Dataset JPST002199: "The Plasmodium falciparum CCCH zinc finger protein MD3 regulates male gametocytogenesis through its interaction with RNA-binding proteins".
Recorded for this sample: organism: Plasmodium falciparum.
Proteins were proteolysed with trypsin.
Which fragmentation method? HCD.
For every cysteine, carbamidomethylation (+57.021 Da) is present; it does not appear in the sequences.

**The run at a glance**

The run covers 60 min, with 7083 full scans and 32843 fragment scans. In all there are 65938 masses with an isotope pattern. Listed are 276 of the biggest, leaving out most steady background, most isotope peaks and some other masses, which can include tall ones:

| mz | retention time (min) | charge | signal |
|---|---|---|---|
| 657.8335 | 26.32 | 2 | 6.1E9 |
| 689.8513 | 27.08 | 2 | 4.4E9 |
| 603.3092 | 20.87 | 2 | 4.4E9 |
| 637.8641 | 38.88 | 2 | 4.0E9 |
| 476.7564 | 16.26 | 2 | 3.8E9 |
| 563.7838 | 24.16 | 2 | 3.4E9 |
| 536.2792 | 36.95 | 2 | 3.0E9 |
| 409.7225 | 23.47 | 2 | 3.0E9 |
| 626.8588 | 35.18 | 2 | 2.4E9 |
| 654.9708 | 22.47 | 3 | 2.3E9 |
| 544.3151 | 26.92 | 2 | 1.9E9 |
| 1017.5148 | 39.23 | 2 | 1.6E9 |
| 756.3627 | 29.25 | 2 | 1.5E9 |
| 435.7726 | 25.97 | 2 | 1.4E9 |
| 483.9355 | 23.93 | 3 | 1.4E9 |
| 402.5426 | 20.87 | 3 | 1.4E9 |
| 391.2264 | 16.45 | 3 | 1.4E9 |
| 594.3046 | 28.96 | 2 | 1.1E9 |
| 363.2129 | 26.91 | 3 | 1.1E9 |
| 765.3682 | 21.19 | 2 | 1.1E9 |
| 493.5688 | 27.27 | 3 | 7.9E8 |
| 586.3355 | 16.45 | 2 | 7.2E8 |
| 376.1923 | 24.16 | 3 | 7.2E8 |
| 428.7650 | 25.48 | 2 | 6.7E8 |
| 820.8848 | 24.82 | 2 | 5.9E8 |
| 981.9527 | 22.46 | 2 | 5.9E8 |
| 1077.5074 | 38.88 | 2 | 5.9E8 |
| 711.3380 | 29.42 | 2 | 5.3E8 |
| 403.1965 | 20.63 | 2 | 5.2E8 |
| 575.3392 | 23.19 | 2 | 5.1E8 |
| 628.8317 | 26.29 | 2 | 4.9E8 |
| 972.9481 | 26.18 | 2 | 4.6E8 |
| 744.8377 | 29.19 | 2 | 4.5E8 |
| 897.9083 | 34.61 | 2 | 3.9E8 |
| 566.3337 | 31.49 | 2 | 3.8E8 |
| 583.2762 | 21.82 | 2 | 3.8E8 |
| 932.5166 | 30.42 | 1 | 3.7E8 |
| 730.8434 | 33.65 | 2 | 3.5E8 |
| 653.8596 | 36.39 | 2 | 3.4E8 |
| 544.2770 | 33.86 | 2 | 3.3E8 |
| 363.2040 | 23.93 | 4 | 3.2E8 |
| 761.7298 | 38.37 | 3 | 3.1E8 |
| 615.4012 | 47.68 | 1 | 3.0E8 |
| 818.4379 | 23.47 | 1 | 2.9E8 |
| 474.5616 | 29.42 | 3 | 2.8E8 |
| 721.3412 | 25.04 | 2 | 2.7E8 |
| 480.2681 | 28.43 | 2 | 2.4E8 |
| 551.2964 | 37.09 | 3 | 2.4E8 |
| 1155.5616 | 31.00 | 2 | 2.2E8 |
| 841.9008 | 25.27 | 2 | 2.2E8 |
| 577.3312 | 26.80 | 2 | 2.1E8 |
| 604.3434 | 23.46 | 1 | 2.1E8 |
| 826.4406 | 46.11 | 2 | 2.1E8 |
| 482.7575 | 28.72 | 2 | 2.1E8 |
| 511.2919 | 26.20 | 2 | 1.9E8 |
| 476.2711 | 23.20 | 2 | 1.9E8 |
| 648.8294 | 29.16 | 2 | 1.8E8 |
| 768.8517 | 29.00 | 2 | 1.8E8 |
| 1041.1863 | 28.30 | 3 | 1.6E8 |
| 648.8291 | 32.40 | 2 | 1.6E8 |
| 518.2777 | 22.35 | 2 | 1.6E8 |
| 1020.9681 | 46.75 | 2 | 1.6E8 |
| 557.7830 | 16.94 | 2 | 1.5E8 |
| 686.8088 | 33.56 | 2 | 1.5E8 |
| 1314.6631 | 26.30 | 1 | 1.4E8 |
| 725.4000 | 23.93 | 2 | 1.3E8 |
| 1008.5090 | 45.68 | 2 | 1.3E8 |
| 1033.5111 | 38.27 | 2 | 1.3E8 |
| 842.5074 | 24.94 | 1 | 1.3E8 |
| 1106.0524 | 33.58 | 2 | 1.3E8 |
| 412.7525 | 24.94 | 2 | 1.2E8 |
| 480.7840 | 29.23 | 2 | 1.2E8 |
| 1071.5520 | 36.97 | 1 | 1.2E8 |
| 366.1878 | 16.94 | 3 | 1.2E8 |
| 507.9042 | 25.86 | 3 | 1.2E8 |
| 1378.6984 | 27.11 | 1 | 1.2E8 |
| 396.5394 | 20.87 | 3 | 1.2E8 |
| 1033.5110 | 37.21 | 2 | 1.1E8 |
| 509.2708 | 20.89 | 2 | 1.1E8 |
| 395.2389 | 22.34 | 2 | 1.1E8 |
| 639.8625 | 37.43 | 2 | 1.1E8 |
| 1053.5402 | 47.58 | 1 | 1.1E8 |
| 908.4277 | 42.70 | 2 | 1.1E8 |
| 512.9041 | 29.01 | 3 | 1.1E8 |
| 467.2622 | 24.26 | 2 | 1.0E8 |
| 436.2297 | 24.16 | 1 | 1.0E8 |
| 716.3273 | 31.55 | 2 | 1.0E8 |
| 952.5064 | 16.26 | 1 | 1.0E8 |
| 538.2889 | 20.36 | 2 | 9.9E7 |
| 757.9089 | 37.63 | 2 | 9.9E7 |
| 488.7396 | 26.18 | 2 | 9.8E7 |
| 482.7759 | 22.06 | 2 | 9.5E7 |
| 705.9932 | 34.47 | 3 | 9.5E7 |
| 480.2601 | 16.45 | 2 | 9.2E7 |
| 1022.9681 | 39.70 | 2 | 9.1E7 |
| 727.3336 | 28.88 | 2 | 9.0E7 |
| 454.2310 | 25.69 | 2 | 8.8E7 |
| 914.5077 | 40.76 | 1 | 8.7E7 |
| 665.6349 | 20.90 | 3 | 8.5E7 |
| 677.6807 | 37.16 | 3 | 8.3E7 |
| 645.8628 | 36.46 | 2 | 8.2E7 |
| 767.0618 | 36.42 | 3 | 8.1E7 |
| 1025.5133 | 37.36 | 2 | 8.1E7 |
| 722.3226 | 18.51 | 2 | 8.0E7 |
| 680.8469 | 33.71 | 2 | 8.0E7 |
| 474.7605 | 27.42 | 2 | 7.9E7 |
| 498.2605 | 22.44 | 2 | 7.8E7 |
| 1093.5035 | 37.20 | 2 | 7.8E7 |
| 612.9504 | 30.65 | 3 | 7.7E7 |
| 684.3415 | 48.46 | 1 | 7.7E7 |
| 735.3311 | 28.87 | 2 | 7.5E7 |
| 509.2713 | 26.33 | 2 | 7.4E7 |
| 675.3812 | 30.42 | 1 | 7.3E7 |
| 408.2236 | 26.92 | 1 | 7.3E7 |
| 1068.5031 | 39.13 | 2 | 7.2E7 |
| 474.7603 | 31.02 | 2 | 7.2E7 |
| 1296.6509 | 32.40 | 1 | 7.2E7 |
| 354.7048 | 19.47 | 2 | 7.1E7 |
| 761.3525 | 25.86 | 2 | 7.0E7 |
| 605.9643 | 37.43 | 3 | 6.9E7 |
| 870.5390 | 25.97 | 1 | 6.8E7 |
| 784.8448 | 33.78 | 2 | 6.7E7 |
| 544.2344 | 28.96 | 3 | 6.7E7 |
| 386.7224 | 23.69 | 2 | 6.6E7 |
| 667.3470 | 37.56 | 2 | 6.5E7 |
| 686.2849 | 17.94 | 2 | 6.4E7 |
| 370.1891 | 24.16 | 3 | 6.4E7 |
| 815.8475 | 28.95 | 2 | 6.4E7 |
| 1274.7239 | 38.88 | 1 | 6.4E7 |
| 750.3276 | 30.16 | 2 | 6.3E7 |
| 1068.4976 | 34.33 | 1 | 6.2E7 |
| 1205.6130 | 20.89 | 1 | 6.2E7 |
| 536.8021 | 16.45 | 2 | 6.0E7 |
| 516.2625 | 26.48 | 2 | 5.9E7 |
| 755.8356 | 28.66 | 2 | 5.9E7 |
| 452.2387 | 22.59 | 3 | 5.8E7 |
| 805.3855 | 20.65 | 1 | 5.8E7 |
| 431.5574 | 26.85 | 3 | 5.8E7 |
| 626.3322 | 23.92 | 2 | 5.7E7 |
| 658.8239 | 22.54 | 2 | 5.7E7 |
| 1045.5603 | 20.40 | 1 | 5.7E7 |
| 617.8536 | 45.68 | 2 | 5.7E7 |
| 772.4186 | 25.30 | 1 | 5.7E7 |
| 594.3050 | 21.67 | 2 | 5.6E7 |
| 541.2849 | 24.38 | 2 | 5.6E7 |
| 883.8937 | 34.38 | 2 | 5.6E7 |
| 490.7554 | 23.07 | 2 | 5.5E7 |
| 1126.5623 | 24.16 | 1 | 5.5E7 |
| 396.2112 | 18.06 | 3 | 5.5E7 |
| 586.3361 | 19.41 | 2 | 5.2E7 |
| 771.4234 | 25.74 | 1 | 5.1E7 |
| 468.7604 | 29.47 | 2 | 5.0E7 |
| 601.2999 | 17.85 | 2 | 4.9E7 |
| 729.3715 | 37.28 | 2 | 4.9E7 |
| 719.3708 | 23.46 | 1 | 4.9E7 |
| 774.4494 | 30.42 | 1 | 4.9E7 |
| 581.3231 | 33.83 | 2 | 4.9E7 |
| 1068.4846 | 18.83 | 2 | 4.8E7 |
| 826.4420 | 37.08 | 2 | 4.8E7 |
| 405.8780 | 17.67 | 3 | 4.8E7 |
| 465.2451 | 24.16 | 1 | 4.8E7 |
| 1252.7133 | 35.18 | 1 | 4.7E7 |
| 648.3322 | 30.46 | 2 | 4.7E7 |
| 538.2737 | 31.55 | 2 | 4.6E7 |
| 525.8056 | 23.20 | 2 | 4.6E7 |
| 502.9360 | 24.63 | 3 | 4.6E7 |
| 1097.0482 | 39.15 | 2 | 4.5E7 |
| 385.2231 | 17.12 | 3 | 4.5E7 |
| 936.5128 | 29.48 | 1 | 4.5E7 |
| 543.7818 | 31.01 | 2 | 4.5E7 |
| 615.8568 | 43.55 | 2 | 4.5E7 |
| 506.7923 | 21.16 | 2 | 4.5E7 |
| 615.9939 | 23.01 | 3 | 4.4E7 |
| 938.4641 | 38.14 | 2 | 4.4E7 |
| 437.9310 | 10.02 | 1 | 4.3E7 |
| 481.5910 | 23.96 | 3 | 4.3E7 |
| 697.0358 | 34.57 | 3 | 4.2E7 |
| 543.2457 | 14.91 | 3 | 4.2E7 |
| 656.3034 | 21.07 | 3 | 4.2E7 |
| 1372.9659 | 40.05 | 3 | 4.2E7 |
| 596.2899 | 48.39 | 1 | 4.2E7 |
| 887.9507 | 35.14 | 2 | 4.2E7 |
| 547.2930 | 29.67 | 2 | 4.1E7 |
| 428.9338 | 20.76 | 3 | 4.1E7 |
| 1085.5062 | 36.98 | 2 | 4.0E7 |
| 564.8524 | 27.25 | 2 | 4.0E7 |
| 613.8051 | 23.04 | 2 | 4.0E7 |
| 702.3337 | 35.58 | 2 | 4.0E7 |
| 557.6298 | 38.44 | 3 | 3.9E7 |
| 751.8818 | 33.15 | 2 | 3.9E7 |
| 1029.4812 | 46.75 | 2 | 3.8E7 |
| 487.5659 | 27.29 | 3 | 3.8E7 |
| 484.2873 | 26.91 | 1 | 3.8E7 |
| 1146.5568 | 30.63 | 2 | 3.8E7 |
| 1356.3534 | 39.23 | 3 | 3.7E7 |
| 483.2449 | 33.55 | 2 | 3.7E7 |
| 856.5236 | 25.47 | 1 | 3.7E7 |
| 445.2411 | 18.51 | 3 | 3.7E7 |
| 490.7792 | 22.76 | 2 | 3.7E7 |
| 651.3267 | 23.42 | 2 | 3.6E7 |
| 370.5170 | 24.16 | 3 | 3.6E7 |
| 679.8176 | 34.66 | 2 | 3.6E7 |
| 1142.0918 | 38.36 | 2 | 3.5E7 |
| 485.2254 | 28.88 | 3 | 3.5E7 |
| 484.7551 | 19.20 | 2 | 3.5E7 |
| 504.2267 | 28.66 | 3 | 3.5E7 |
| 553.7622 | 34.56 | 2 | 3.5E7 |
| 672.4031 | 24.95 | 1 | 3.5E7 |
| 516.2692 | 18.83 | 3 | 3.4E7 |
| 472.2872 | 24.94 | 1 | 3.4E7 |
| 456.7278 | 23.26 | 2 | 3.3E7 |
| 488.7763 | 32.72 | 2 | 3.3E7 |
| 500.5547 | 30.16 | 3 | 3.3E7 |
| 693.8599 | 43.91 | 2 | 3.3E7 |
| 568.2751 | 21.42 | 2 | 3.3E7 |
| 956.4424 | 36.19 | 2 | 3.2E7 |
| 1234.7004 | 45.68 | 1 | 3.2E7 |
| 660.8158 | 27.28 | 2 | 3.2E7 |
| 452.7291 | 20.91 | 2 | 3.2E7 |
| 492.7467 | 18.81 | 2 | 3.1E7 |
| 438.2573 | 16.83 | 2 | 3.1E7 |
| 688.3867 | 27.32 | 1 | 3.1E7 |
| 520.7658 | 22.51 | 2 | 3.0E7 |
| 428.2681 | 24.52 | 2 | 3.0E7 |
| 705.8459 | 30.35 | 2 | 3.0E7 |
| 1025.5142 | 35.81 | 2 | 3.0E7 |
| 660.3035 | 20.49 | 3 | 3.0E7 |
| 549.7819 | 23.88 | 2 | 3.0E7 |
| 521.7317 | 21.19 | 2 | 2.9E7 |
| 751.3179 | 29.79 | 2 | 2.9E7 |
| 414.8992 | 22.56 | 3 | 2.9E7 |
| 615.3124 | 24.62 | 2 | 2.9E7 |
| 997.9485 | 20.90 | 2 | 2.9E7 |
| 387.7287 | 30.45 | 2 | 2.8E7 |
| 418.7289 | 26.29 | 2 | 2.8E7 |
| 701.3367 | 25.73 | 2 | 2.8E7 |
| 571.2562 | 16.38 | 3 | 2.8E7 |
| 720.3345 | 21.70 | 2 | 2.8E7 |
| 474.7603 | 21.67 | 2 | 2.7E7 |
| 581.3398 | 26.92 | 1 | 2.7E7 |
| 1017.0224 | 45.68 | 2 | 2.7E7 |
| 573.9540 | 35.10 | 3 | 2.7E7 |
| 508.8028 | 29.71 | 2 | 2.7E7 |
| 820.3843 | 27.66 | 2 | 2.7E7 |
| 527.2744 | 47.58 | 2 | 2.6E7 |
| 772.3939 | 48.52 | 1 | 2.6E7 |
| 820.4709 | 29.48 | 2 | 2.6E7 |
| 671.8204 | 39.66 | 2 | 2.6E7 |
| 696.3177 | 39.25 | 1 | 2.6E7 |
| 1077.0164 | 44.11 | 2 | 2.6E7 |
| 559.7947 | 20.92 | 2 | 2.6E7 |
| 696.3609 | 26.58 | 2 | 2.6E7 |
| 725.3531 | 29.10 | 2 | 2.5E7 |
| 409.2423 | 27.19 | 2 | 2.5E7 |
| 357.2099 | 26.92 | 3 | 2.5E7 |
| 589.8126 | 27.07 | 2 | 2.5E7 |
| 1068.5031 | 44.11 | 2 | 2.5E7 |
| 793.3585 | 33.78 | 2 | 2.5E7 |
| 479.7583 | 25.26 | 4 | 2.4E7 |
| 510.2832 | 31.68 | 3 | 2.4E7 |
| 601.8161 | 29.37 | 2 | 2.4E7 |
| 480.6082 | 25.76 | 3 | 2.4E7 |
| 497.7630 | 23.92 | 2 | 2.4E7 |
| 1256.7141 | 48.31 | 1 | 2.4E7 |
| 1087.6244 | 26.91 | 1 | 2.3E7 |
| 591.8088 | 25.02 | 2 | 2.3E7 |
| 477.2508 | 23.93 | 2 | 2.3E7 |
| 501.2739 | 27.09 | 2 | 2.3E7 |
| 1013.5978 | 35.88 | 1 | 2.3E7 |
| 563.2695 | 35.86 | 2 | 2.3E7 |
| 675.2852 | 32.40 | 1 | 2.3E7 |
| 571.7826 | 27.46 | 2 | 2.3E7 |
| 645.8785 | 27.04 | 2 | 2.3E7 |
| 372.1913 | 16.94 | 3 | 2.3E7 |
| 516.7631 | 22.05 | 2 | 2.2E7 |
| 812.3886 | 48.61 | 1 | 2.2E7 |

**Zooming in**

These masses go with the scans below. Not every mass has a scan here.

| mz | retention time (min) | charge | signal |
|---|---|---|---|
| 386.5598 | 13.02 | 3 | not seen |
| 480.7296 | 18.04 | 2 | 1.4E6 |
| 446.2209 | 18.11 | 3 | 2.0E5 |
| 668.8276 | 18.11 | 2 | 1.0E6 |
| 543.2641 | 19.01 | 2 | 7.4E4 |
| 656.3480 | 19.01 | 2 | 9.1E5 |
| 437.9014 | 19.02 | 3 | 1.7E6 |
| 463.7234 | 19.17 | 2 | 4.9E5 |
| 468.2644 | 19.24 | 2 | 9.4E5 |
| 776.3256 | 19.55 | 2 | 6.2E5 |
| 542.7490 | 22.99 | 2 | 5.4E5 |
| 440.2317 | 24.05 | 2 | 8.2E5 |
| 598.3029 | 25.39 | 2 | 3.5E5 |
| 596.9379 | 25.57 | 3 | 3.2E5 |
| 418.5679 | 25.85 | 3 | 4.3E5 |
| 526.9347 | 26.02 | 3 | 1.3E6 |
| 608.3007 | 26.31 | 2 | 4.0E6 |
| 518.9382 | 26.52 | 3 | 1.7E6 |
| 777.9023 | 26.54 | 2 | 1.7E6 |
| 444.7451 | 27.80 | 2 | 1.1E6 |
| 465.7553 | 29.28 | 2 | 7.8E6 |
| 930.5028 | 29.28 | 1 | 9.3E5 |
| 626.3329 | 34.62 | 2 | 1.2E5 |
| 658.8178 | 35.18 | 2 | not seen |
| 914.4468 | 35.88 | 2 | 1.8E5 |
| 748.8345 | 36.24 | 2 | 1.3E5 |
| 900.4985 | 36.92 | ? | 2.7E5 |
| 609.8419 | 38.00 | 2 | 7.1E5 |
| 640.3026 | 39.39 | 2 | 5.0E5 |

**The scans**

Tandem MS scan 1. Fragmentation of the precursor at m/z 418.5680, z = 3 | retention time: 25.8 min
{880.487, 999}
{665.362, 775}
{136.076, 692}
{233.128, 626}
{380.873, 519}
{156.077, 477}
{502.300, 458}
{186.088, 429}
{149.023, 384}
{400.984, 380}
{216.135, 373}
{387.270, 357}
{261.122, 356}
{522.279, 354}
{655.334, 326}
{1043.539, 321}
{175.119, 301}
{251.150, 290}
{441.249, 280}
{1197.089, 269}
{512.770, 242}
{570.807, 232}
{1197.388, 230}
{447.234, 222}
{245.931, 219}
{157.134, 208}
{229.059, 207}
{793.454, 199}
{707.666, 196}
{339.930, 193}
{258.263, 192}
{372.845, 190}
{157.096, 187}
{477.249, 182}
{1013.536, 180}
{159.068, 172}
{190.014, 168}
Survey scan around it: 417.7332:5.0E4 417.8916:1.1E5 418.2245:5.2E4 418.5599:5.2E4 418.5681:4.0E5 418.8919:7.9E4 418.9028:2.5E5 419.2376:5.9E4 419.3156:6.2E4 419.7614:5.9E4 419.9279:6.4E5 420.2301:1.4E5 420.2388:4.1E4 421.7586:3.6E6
Peak assignments: 175.119 is y1 +R; 387.270 is y3 +VI; 502.300 is y4 +D; 665.362 is y5 +Y; 793.454 is y6 +K; 880.487 is y7 +S; 1043.539 is y8 +Y; 522.279 is y8++; 570.807 is y9++ +P; 380.873 is y9+++; 136.076 is immonium Y
Ranking:
1. IPYSKYDVIR [confident, 99%]

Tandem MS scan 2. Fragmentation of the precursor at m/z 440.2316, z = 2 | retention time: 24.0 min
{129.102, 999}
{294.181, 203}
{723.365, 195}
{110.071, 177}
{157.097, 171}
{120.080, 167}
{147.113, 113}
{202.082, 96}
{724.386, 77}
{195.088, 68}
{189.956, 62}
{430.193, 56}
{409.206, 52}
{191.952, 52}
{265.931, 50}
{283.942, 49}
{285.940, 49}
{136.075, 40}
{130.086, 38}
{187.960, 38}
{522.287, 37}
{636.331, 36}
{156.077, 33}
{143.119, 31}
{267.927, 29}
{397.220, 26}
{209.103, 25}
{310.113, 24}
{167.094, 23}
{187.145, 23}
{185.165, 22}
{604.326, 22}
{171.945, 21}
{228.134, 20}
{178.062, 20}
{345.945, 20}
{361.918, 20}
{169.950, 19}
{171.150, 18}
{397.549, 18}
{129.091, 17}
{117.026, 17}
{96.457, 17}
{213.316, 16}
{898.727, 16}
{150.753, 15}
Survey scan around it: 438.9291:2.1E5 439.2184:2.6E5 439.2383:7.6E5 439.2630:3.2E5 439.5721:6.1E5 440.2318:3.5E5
Peak assignments: 147.113 is y1 +K; 294.181 is y2 +F; 409.206 is y3 +D; 522.287 is y4 +I; 636.331 is y5 +N; 723.365 is y6 +S; 157.097 is b2 +GV; 130.086 is y1-NH3; 129.102 is a2; 202.082 is internal SN; 228.134 is internal NI; 430.193 is internal SNID; 120.080 is immonium F
Ranking:
1. GVSNIDFK [fairly confident, 95%]

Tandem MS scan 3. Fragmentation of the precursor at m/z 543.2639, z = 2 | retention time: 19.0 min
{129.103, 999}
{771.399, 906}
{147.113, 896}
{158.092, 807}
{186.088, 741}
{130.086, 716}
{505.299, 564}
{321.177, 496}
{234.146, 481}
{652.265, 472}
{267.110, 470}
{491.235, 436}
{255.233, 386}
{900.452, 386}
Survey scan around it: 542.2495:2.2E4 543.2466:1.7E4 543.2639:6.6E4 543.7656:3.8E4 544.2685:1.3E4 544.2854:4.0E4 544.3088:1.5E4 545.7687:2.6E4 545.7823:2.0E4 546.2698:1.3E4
Peak assignments: 147.113 is y1 +K; 234.146 is y2 +S; 321.177 is y3 +S; 505.299 is y5 +AI; 771.399 is y7 +HE; 900.452 is y8 +E; 186.088 is b2 +NA; 652.265 is b6; 129.103 is y1-H2O; 130.086 is y1-NH3; 158.092 is a2; 267.110 is internal EH
Ranking:
1. NAEHEAISSK [confident, 99%]

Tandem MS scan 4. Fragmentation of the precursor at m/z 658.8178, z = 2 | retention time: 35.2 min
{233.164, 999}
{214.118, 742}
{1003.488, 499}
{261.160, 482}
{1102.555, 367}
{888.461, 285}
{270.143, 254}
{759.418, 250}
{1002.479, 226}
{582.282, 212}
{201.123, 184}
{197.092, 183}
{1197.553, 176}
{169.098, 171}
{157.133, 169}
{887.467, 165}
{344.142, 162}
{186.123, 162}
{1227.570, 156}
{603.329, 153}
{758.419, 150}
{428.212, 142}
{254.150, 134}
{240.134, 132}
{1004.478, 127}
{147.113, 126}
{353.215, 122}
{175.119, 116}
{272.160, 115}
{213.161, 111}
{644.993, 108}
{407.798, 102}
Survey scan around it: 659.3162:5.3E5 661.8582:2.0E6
Peak assignments: -
Ranking: none found

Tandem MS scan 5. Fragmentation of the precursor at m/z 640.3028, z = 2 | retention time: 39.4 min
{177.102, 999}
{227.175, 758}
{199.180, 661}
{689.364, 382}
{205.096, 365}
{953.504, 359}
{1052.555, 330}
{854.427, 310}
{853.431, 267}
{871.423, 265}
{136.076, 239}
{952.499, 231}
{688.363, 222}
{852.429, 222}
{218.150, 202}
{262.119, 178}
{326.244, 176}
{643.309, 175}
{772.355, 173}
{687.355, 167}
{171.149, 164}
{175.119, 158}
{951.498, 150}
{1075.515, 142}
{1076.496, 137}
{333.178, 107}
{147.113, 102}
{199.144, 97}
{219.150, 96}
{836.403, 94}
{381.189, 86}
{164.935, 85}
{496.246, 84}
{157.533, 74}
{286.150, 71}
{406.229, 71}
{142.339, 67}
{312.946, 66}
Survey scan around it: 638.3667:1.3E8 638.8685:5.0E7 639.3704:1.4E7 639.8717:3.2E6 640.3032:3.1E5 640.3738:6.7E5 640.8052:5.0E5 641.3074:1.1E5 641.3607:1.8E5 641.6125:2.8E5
Peak assignments: 147.113 is y1 +K; 218.150 is y2 +A; 333.178 is y3 +D; 496.246 is y4 +Y; 643.309 is y5 +F; 772.355 is y6 +E; 871.423 is y7 +V; 1075.515 is y9 +GF; 205.096 is b2 +GF; 262.119 is b3 +G; 177.102 is a2; 136.076 is immonium Y
Ranking:
1. GFGFVEFYDAK [confident, 99%]

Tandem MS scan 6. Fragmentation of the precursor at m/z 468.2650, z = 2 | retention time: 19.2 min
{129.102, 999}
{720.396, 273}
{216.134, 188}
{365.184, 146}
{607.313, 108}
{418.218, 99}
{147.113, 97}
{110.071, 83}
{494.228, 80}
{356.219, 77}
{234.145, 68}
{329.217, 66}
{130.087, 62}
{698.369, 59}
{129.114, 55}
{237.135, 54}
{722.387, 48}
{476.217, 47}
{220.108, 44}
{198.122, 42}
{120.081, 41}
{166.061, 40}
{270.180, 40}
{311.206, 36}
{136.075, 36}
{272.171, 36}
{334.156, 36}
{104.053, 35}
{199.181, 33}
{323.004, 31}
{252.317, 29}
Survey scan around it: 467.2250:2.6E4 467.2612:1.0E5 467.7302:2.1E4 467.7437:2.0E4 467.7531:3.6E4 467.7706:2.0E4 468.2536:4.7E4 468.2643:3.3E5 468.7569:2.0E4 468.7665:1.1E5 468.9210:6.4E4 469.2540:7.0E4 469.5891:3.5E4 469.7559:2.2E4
Peak assignments: 147.113 is y1 +K; 234.145 is y2 +S; 365.184 is y3 +M; 494.228 is y4 +E; 607.313 is y5 +I; 720.396 is y6 +L; 216.134 is b2 +SK; 329.217 is b3 +L; 129.102 is y1-H2O; 130.087 is y1-NH3; 476.217 is y4-H2O; 198.122 is b2-H2O; 311.206 is b3-H2O; 356.219 is internal LIE; 104.053 is immonium M
Ranking:
1. SKLIEMSK [confident, 99%]

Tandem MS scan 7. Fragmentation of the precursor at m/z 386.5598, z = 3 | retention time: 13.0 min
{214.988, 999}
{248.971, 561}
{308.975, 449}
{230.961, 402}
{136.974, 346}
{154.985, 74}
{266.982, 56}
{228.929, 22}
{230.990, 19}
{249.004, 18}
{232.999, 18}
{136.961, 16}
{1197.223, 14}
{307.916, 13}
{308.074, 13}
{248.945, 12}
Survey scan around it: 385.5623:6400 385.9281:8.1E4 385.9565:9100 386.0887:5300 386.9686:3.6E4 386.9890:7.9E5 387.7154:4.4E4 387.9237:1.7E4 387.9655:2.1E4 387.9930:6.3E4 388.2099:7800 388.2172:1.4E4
Peak assignments: -
Ranking: unknown

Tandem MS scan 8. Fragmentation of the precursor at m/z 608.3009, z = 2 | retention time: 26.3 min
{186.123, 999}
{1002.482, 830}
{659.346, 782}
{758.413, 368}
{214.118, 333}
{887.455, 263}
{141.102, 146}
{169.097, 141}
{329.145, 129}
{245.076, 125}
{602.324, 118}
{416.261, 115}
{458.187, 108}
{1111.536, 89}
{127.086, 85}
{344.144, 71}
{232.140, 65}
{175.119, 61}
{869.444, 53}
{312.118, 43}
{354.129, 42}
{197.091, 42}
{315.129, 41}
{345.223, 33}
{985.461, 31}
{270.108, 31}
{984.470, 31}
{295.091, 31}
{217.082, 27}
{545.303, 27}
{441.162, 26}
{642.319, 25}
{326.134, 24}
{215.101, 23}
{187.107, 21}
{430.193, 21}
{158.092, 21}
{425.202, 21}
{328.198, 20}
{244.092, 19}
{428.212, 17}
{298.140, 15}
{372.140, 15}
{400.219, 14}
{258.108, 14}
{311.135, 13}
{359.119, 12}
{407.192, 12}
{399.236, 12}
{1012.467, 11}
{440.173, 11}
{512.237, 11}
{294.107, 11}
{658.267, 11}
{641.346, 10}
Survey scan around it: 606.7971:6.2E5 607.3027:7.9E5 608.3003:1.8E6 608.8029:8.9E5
Peak assignments: 175.119 is y1 +R; 659.346 is y5; 758.413 is y6 +V; 244.092 is b2 +NE; 359.119 is b3 +D; 458.187 is b4 +V; 158.092 is y1-NH3; 642.319 is y5-NH3; 440.173 is b4-H2O; 441.162 is b4-NH3; 430.193 is a4; 326.134 is internal EDV-H2O; 344.144 is internal EDV
Ranking:
1. NEDVVEINQR [fairly confident, 90%]
2. NEDVVENIQR [doubtful, 5%]

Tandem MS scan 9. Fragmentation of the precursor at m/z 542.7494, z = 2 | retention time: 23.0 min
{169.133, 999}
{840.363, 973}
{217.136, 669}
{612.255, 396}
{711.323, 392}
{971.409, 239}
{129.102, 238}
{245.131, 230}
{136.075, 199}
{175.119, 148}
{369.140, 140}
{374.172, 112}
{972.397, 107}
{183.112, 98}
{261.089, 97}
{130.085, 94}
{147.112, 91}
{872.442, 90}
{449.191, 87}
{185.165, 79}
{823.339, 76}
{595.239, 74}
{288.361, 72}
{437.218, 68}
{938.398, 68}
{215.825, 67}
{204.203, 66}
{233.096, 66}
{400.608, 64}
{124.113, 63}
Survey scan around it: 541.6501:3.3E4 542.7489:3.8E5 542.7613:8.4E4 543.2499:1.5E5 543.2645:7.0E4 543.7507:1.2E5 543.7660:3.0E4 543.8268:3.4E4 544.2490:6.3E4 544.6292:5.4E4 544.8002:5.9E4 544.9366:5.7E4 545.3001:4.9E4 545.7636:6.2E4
Peak assignments: 175.119 is y1 +R; 449.191 is y3 +CN; 612.255 is y4 +Y; 711.323 is y5 +V; 840.363 is y6 +E; 971.409 is y7 +M; 245.131 is b2 +LM; 374.172 is b3 +E; 823.339 is y6-NH3; 217.136 is a2; 233.096 is internal ME-CO; 261.089 is internal ME; 136.075 is immonium Y
Ranking:
1. LMEVYCNR [confident, 99%]

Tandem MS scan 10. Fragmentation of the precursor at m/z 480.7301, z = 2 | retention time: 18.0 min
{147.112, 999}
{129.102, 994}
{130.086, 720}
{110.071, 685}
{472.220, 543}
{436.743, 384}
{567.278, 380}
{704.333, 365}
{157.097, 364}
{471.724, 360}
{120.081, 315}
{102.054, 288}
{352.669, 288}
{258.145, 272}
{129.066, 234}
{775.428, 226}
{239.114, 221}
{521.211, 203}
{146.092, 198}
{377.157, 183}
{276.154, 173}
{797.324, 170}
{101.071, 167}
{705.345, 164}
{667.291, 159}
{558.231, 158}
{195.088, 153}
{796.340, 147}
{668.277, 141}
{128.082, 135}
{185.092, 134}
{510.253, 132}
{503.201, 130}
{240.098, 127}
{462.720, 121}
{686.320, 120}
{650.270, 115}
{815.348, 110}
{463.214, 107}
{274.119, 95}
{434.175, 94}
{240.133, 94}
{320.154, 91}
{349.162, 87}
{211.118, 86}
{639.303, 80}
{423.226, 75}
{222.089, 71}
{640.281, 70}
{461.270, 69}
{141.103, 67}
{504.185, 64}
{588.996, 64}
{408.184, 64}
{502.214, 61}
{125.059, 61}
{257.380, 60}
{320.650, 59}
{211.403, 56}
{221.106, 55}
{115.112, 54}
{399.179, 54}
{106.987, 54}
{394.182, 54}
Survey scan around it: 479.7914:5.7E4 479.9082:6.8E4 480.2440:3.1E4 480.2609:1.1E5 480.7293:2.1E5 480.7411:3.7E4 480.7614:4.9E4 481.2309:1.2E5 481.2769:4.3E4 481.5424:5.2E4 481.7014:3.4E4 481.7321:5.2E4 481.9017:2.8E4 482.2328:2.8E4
Peak assignments: 147.112 is y1 +K; 276.154 is y2 +E; 423.226 is y3 +F; 510.253 is y4 +S; 567.278 is y5 +G; 704.333 is y6 +H; 352.669 is y6++; 394.182 is b3 +QQH; 129.102 is y1-H2O; 130.086 is y1-NH3; 258.145 is y2-H2O; 686.320 is y6-H2O; 408.184 is y7-NH3++; 239.114 is b2-H2O; 240.098 is b2-NH3; 377.157 is b3-NH3; 434.175 is b4-NH3; 521.211 is b5-NH3; 667.291 is b6-H2O; 668.277 is b6-NH3; 796.340 is b7-H2O; 797.324 is b7-NH3; 101.071 is a1; 471.724 is p-H2O++; 472.220 is p-NH3++; 195.088 is internal HG; 102.054 is immonium E; 110.071 is immonium H; 120.081 is immonium F
Ranking:
1. QQHGSFEK [confident, 99%]

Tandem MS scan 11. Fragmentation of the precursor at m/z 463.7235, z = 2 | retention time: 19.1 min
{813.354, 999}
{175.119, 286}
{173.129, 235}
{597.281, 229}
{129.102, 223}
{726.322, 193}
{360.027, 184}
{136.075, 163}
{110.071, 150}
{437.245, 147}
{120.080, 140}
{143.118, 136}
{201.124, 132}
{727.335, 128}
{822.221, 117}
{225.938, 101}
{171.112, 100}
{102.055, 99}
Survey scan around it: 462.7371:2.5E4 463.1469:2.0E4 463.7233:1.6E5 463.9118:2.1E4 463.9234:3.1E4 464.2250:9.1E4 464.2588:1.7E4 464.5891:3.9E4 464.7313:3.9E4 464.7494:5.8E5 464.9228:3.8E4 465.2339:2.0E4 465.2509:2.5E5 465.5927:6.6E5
Peak assignments: 175.119 is y1 +R; 437.245 is y3 +YV; 597.281 is y4 +C; 726.322 is y5 +E; 813.354 is y6 +S; 201.124 is b2 +IS; 173.129 is a2; 102.055 is immonium E; 136.075 is immonium Y
Ranking:
1. ISECYVR [confident, 99%]

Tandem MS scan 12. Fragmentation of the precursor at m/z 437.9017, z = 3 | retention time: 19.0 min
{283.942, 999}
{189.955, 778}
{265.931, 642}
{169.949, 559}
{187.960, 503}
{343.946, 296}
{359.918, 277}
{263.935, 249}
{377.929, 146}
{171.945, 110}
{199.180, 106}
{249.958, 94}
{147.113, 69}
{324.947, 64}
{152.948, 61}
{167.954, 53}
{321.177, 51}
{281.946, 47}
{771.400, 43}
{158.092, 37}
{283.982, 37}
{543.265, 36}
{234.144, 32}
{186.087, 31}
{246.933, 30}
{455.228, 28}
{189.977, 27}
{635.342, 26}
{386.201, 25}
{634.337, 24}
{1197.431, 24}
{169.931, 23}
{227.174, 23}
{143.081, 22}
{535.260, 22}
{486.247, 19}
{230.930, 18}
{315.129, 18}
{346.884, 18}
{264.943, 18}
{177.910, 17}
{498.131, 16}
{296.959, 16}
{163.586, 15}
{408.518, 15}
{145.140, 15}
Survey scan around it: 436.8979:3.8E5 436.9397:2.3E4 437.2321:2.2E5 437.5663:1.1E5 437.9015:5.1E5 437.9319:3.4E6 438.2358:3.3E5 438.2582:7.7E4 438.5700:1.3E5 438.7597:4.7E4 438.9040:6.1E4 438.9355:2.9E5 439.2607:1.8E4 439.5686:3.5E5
Against scan 3, the neutral mass is about 226.17 Da heavier. The two peak together, so the shorter may have broken off the longer in the ion source. The peaks in common include scan 3's y1, y2, y3 and y7.
Peak assignments: 147.113 is y1 +K; 234.144 is y2 +S; 321.177 is y3 +S; 634.337 is y6 +EAI; 771.400 is y7 +H; 386.201 is y7++; 486.247 is y9++ +AE; 543.265 is y10++ +N; 227.174 is b2 +LI; 199.180 is a2
Ranking:
1. LINAEHEAISSK [fairly confident, 90%]

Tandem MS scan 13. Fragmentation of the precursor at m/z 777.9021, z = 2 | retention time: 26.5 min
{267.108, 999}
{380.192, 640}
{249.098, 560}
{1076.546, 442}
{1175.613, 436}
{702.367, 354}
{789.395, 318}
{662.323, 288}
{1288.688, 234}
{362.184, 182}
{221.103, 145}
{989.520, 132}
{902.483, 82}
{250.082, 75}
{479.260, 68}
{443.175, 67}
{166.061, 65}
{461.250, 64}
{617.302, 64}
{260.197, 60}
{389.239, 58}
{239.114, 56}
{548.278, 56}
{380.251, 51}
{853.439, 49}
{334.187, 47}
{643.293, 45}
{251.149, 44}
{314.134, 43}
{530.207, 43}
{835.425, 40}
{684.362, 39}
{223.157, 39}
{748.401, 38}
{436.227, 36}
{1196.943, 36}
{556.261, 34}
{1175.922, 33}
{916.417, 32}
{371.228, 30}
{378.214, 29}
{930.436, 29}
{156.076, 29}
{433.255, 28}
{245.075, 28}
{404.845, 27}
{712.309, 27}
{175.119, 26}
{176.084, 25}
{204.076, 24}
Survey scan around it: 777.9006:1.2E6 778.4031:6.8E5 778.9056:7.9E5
Peak assignments: 260.197 is y2 +LK; 389.239 is y3 +E; 702.367 is y6 +PTD; 789.395 is y7 +S; 902.483 is y8 +I; 989.520 is y9 +S; 1076.546 is y10 +S; 1175.613 is y11 +V; 1288.688 is y12 +I; 267.108 is b2 +EH; 380.192 is b3 +I; 479.260 is b4 +V; 853.439 is b8; 371.228 is y3-H2O; 249.098 is b2-H2O; 362.184 is b3-H2O; 461.250 is b4-H2O; 548.278 is b5-H2O; 748.401 is b7-H2O; 835.425 is b8-H2O; 239.114 is a2; 223.157 is internal HI-CO; 245.075 is internal DE; 251.149 is internal HI; 314.134 is internal PTD; 443.175 is internal PTDE; 556.261 is internal PTDEL
Ranking:
1. EHIVSSISPTDELK [confident, 99%]

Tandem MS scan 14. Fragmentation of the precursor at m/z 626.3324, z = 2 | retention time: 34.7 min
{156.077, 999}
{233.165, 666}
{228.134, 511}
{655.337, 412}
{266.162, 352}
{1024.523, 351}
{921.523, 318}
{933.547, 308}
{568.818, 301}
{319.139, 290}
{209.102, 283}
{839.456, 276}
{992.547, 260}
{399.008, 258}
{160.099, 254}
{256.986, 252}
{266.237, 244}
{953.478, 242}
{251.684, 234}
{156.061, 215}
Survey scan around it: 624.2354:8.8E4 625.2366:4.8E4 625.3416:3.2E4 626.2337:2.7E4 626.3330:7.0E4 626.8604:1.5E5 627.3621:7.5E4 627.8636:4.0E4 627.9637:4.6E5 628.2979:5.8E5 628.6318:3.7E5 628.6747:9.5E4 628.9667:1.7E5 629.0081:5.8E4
Peak assignments: 156.077 is y1 +H; 319.139 is y2 +Y; 655.337 is y5 +AHK; 839.456 is y7 +AL; 953.478 is y8 +N; 1024.523 is y9 +A; 228.134 is b3 +AGV; 209.102 is internal AH; 266.162 is internal HK
Ranking:
1. AGVANALAHKYH [confident, 99%]

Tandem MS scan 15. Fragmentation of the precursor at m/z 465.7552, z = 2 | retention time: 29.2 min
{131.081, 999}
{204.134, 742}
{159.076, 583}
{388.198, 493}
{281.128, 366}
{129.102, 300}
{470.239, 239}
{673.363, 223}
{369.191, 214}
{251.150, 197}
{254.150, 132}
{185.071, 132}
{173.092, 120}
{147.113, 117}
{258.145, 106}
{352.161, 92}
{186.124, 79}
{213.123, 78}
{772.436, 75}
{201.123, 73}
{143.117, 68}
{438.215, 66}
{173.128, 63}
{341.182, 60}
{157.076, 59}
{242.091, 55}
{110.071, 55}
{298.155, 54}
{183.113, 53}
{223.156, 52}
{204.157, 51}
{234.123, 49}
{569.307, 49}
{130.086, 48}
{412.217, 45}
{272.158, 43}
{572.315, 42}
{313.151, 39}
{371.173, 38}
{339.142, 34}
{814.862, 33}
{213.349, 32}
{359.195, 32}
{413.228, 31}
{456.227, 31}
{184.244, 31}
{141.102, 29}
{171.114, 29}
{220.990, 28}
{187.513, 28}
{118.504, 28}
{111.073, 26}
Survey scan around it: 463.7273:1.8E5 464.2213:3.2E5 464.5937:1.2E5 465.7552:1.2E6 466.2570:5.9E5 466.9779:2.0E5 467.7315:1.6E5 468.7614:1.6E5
Peak assignments: 147.113 is y1 +K; 359.195 is y3 +PD; 673.363 is y5 +WK; 772.436 is y6 +V; 159.076 is b2 +GT; 258.145 is b3 +V; 572.315 is b5 +WK; 129.102 is y1-H2O; 130.086 is y1-NH3; 341.182 is y3-H2O; 131.081 is a2
Ranking:
1. GTVWKPDK [fairly confident, 85%]

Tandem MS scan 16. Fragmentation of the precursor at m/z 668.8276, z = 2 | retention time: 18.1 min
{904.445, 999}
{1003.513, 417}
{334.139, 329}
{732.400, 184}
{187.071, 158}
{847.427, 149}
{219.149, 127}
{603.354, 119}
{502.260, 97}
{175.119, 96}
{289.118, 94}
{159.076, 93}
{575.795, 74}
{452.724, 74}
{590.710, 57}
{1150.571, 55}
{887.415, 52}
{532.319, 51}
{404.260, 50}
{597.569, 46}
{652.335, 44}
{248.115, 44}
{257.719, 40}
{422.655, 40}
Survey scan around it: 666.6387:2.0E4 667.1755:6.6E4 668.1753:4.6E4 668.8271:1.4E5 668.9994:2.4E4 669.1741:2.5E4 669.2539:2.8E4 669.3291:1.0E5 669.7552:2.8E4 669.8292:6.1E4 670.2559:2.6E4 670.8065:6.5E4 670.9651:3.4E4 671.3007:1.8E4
Peak assignments: 175.119 is y1 +R; 404.260 is y3 +TK; 532.319 is y4 +Q; 603.354 is y5 +A; 732.400 is y6 +E; 847.427 is y7 +D; 904.445 is y8 +G; 452.724 is y8++; 1003.513 is y9 +V; 502.260 is y9++; 1150.571 is y10 +F; 575.795 is y10++; 187.071 is b2 +DA; 334.139 is b3 +F; 887.415 is y8-NH3; 159.076 is a2
Ranking:
1. DAFVGDEAQTKR [confident, 99%]

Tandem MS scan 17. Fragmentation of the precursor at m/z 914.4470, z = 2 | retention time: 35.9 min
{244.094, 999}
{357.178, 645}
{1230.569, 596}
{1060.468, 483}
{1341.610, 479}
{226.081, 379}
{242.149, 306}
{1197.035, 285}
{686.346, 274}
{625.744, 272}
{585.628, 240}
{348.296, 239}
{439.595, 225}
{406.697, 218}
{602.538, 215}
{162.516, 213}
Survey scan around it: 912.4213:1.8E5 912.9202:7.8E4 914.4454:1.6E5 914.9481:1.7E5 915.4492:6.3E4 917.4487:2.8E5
Peak assignments: 1060.468 is y9; 1230.569 is y11 +AV; 244.094 is b2 +EN; 357.178 is b3 +I; 1341.610 is y12-NH3; 226.081 is b2-H2O; 242.149 is internal IQ
Ranking:
1. ENIIQAVYNNSTGNYK [fairly confident, 90%]

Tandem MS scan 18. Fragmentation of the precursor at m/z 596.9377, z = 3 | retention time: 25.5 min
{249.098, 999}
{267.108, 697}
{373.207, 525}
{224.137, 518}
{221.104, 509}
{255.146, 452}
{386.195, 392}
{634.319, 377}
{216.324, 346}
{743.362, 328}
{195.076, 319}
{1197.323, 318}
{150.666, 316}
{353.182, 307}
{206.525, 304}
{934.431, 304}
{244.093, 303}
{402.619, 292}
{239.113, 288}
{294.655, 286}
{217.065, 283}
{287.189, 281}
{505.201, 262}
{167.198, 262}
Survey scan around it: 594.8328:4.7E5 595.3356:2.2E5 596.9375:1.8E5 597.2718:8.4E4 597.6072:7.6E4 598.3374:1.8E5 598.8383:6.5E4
Peak assignments: 373.207 is y3 +PEK; 634.319 is y5 +FN; 386.195 is y6++ +H; 934.431 is y7 +Y; 267.108 is b2 +EH; 249.098 is b2-H2O; 239.113 is a2
Ranking:
1. EHENITMYHFNPEK [fairly confident, 90%]

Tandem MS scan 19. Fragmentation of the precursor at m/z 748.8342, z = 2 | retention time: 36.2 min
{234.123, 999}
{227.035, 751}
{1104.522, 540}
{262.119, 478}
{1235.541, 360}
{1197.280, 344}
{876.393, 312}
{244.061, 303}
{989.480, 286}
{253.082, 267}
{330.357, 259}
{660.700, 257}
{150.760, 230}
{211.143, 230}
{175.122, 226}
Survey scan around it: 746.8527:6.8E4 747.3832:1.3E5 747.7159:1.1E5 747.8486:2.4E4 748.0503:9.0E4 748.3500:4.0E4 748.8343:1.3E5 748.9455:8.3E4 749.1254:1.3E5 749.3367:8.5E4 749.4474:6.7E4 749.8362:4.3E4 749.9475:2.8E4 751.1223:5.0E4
Peak assignments: 175.122 is y1 +R; 876.393 is y7; 989.480 is y8 +I; 1104.522 is y9 +D; 1235.541 is y10 +M; 262.119 is b2 +NF; 234.123 is a2
Ranking:
1. NFMDININDMNR [fairly confident, 90%]

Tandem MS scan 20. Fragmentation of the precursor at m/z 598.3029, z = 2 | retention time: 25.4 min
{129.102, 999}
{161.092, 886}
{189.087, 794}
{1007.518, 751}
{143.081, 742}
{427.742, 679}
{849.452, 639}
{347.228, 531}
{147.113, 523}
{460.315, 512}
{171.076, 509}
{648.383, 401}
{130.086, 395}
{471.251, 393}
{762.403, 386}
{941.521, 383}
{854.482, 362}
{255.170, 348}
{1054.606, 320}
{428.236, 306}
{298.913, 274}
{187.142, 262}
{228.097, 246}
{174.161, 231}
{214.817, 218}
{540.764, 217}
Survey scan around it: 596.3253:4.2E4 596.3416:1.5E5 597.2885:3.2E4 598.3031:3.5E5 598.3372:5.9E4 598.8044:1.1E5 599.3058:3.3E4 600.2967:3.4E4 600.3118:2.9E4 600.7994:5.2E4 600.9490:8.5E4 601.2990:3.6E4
Peak assignments: 147.113 is y1 +K; 347.228 is y3 +SI; 460.315 is y4 +L; 849.452 is y8; 1007.518 is y10 +GT; 189.087 is b2 +ST; 129.102 is y1-H2O; 130.086 is y1-NH3; 171.076 is b2-H2O; 228.097 is b3-H2O; 161.092 is a2
Ranking:
1. STGTSNGMLSIK [confident, 99%]

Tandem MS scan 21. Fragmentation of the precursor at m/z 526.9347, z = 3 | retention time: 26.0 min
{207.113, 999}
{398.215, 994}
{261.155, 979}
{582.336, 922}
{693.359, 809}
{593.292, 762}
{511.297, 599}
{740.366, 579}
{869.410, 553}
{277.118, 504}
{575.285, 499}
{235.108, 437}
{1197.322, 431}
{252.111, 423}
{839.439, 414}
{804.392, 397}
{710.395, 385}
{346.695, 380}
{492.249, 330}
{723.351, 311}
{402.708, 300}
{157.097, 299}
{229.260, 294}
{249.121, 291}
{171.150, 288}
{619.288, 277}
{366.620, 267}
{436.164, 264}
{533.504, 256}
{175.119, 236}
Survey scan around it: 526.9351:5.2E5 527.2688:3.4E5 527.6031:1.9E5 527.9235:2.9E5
Peak assignments: 261.155 is y2 +NK; 398.215 is y3 +H; 511.297 is y4 +L; 582.336 is y5 +A; 710.395 is y6 +Q; 839.439 is y7 +E; 492.249 is b4; 593.292 is b5 +T; 740.366 is b6 +F; 869.410 is b7 +E; 693.359 is y6-NH3; 575.285 is b5-H2O; 207.113 is internal SF-CO; 235.108 is internal SF; 249.121 is internal TF; 252.111 is internal HN; 277.118 is internal FE
Ranking:
1. KSFETFEQALHNK [confident, 99%]

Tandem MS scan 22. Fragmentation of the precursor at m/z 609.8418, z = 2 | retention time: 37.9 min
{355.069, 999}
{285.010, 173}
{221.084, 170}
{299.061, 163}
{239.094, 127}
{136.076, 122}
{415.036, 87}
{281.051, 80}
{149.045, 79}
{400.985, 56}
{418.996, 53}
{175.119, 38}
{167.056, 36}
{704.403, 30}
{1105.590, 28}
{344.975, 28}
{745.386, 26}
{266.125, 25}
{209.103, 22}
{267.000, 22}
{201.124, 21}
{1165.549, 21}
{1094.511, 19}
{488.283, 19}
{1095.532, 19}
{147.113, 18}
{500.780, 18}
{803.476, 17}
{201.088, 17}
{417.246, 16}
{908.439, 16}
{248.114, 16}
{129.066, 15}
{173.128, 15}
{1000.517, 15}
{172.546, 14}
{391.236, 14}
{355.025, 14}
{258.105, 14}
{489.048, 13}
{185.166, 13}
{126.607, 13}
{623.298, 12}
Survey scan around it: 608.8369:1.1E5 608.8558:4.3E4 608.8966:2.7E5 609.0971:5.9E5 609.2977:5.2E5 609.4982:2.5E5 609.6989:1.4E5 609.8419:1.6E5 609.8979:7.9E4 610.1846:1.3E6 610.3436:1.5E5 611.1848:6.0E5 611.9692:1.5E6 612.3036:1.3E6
Peak assignments: 147.113 is y1 +K; 391.236 is y3 +LM; 704.403 is y6 +AEL; 803.476 is y7 +V; 1105.590 is y10 +SNT; 201.124 is b2 +IS; 500.780 is y9-H2O++; 173.128 is a2
Ranking:
1. ISNTVAELLMK [fairly confident, 90%]

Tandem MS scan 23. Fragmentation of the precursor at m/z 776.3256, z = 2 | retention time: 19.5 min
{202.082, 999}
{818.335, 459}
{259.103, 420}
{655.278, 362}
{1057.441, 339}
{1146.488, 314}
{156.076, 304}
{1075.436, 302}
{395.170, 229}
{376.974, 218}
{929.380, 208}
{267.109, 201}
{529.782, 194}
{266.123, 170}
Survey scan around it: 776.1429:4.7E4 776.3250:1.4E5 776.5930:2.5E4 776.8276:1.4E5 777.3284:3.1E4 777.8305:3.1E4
Peak assignments: 156.076 is y1 +H; 655.278 is y5; 818.335 is y6 +Y; 1075.436 is y8 +EQ; 1146.488 is y9 +A; 202.082 is b2 +NS; 259.103 is b3 +G; 266.123 is y2-H2O; 267.109 is y2-NH3; 395.170 is y3-NH3; 929.380 is y7-NH3
Ranking:
1. NSGFAEQYDQQQH [confident, 99%]

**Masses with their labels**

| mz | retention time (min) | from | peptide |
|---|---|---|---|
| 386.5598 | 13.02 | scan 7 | unlabelled |
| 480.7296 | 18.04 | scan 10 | QQHGSFEK |
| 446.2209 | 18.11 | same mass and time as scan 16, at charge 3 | DAFVGDEAQTKR |
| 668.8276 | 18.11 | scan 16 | DAFVGDEAQTKR |
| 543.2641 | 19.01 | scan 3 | NAEHEAISSK |
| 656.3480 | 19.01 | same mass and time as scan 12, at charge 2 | LINAEHEAISSK |
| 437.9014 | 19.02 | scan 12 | LINAEHEAISSK |
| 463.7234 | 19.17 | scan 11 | ISECYVR |
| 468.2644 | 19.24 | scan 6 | SKLIEMSK |
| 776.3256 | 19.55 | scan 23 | NSGFAEQYDQQQH |
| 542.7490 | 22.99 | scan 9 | LMEVYCNR |
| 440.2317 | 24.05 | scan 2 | GVSNIDFK |
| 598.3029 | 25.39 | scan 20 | STGTSNGMLSIK |
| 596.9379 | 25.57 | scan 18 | EHENITMYHFNPEK |
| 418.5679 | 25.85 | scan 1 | IPYSKYDVIR |
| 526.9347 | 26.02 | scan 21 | KSFETFEQALHNK |
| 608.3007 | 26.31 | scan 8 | NEDVVEINQR |
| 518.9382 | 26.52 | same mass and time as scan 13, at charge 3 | EHIVSSISPTDELK |
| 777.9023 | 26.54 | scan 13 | EHIVSSISPTDELK |
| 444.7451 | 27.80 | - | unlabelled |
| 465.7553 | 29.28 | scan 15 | GTVWKPDK |
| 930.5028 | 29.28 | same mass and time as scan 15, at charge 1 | GTVWKPDK |
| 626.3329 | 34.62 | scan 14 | AGVANALAHKYH |
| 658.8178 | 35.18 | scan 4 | unlabelled |
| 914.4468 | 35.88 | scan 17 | ENIIQAVYNNSTGNYK |
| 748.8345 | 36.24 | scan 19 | NFMDININDMNR |
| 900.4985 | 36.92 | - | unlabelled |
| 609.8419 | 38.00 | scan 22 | ISNTVAELLMK |
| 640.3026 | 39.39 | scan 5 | GFGFVEFYDAK |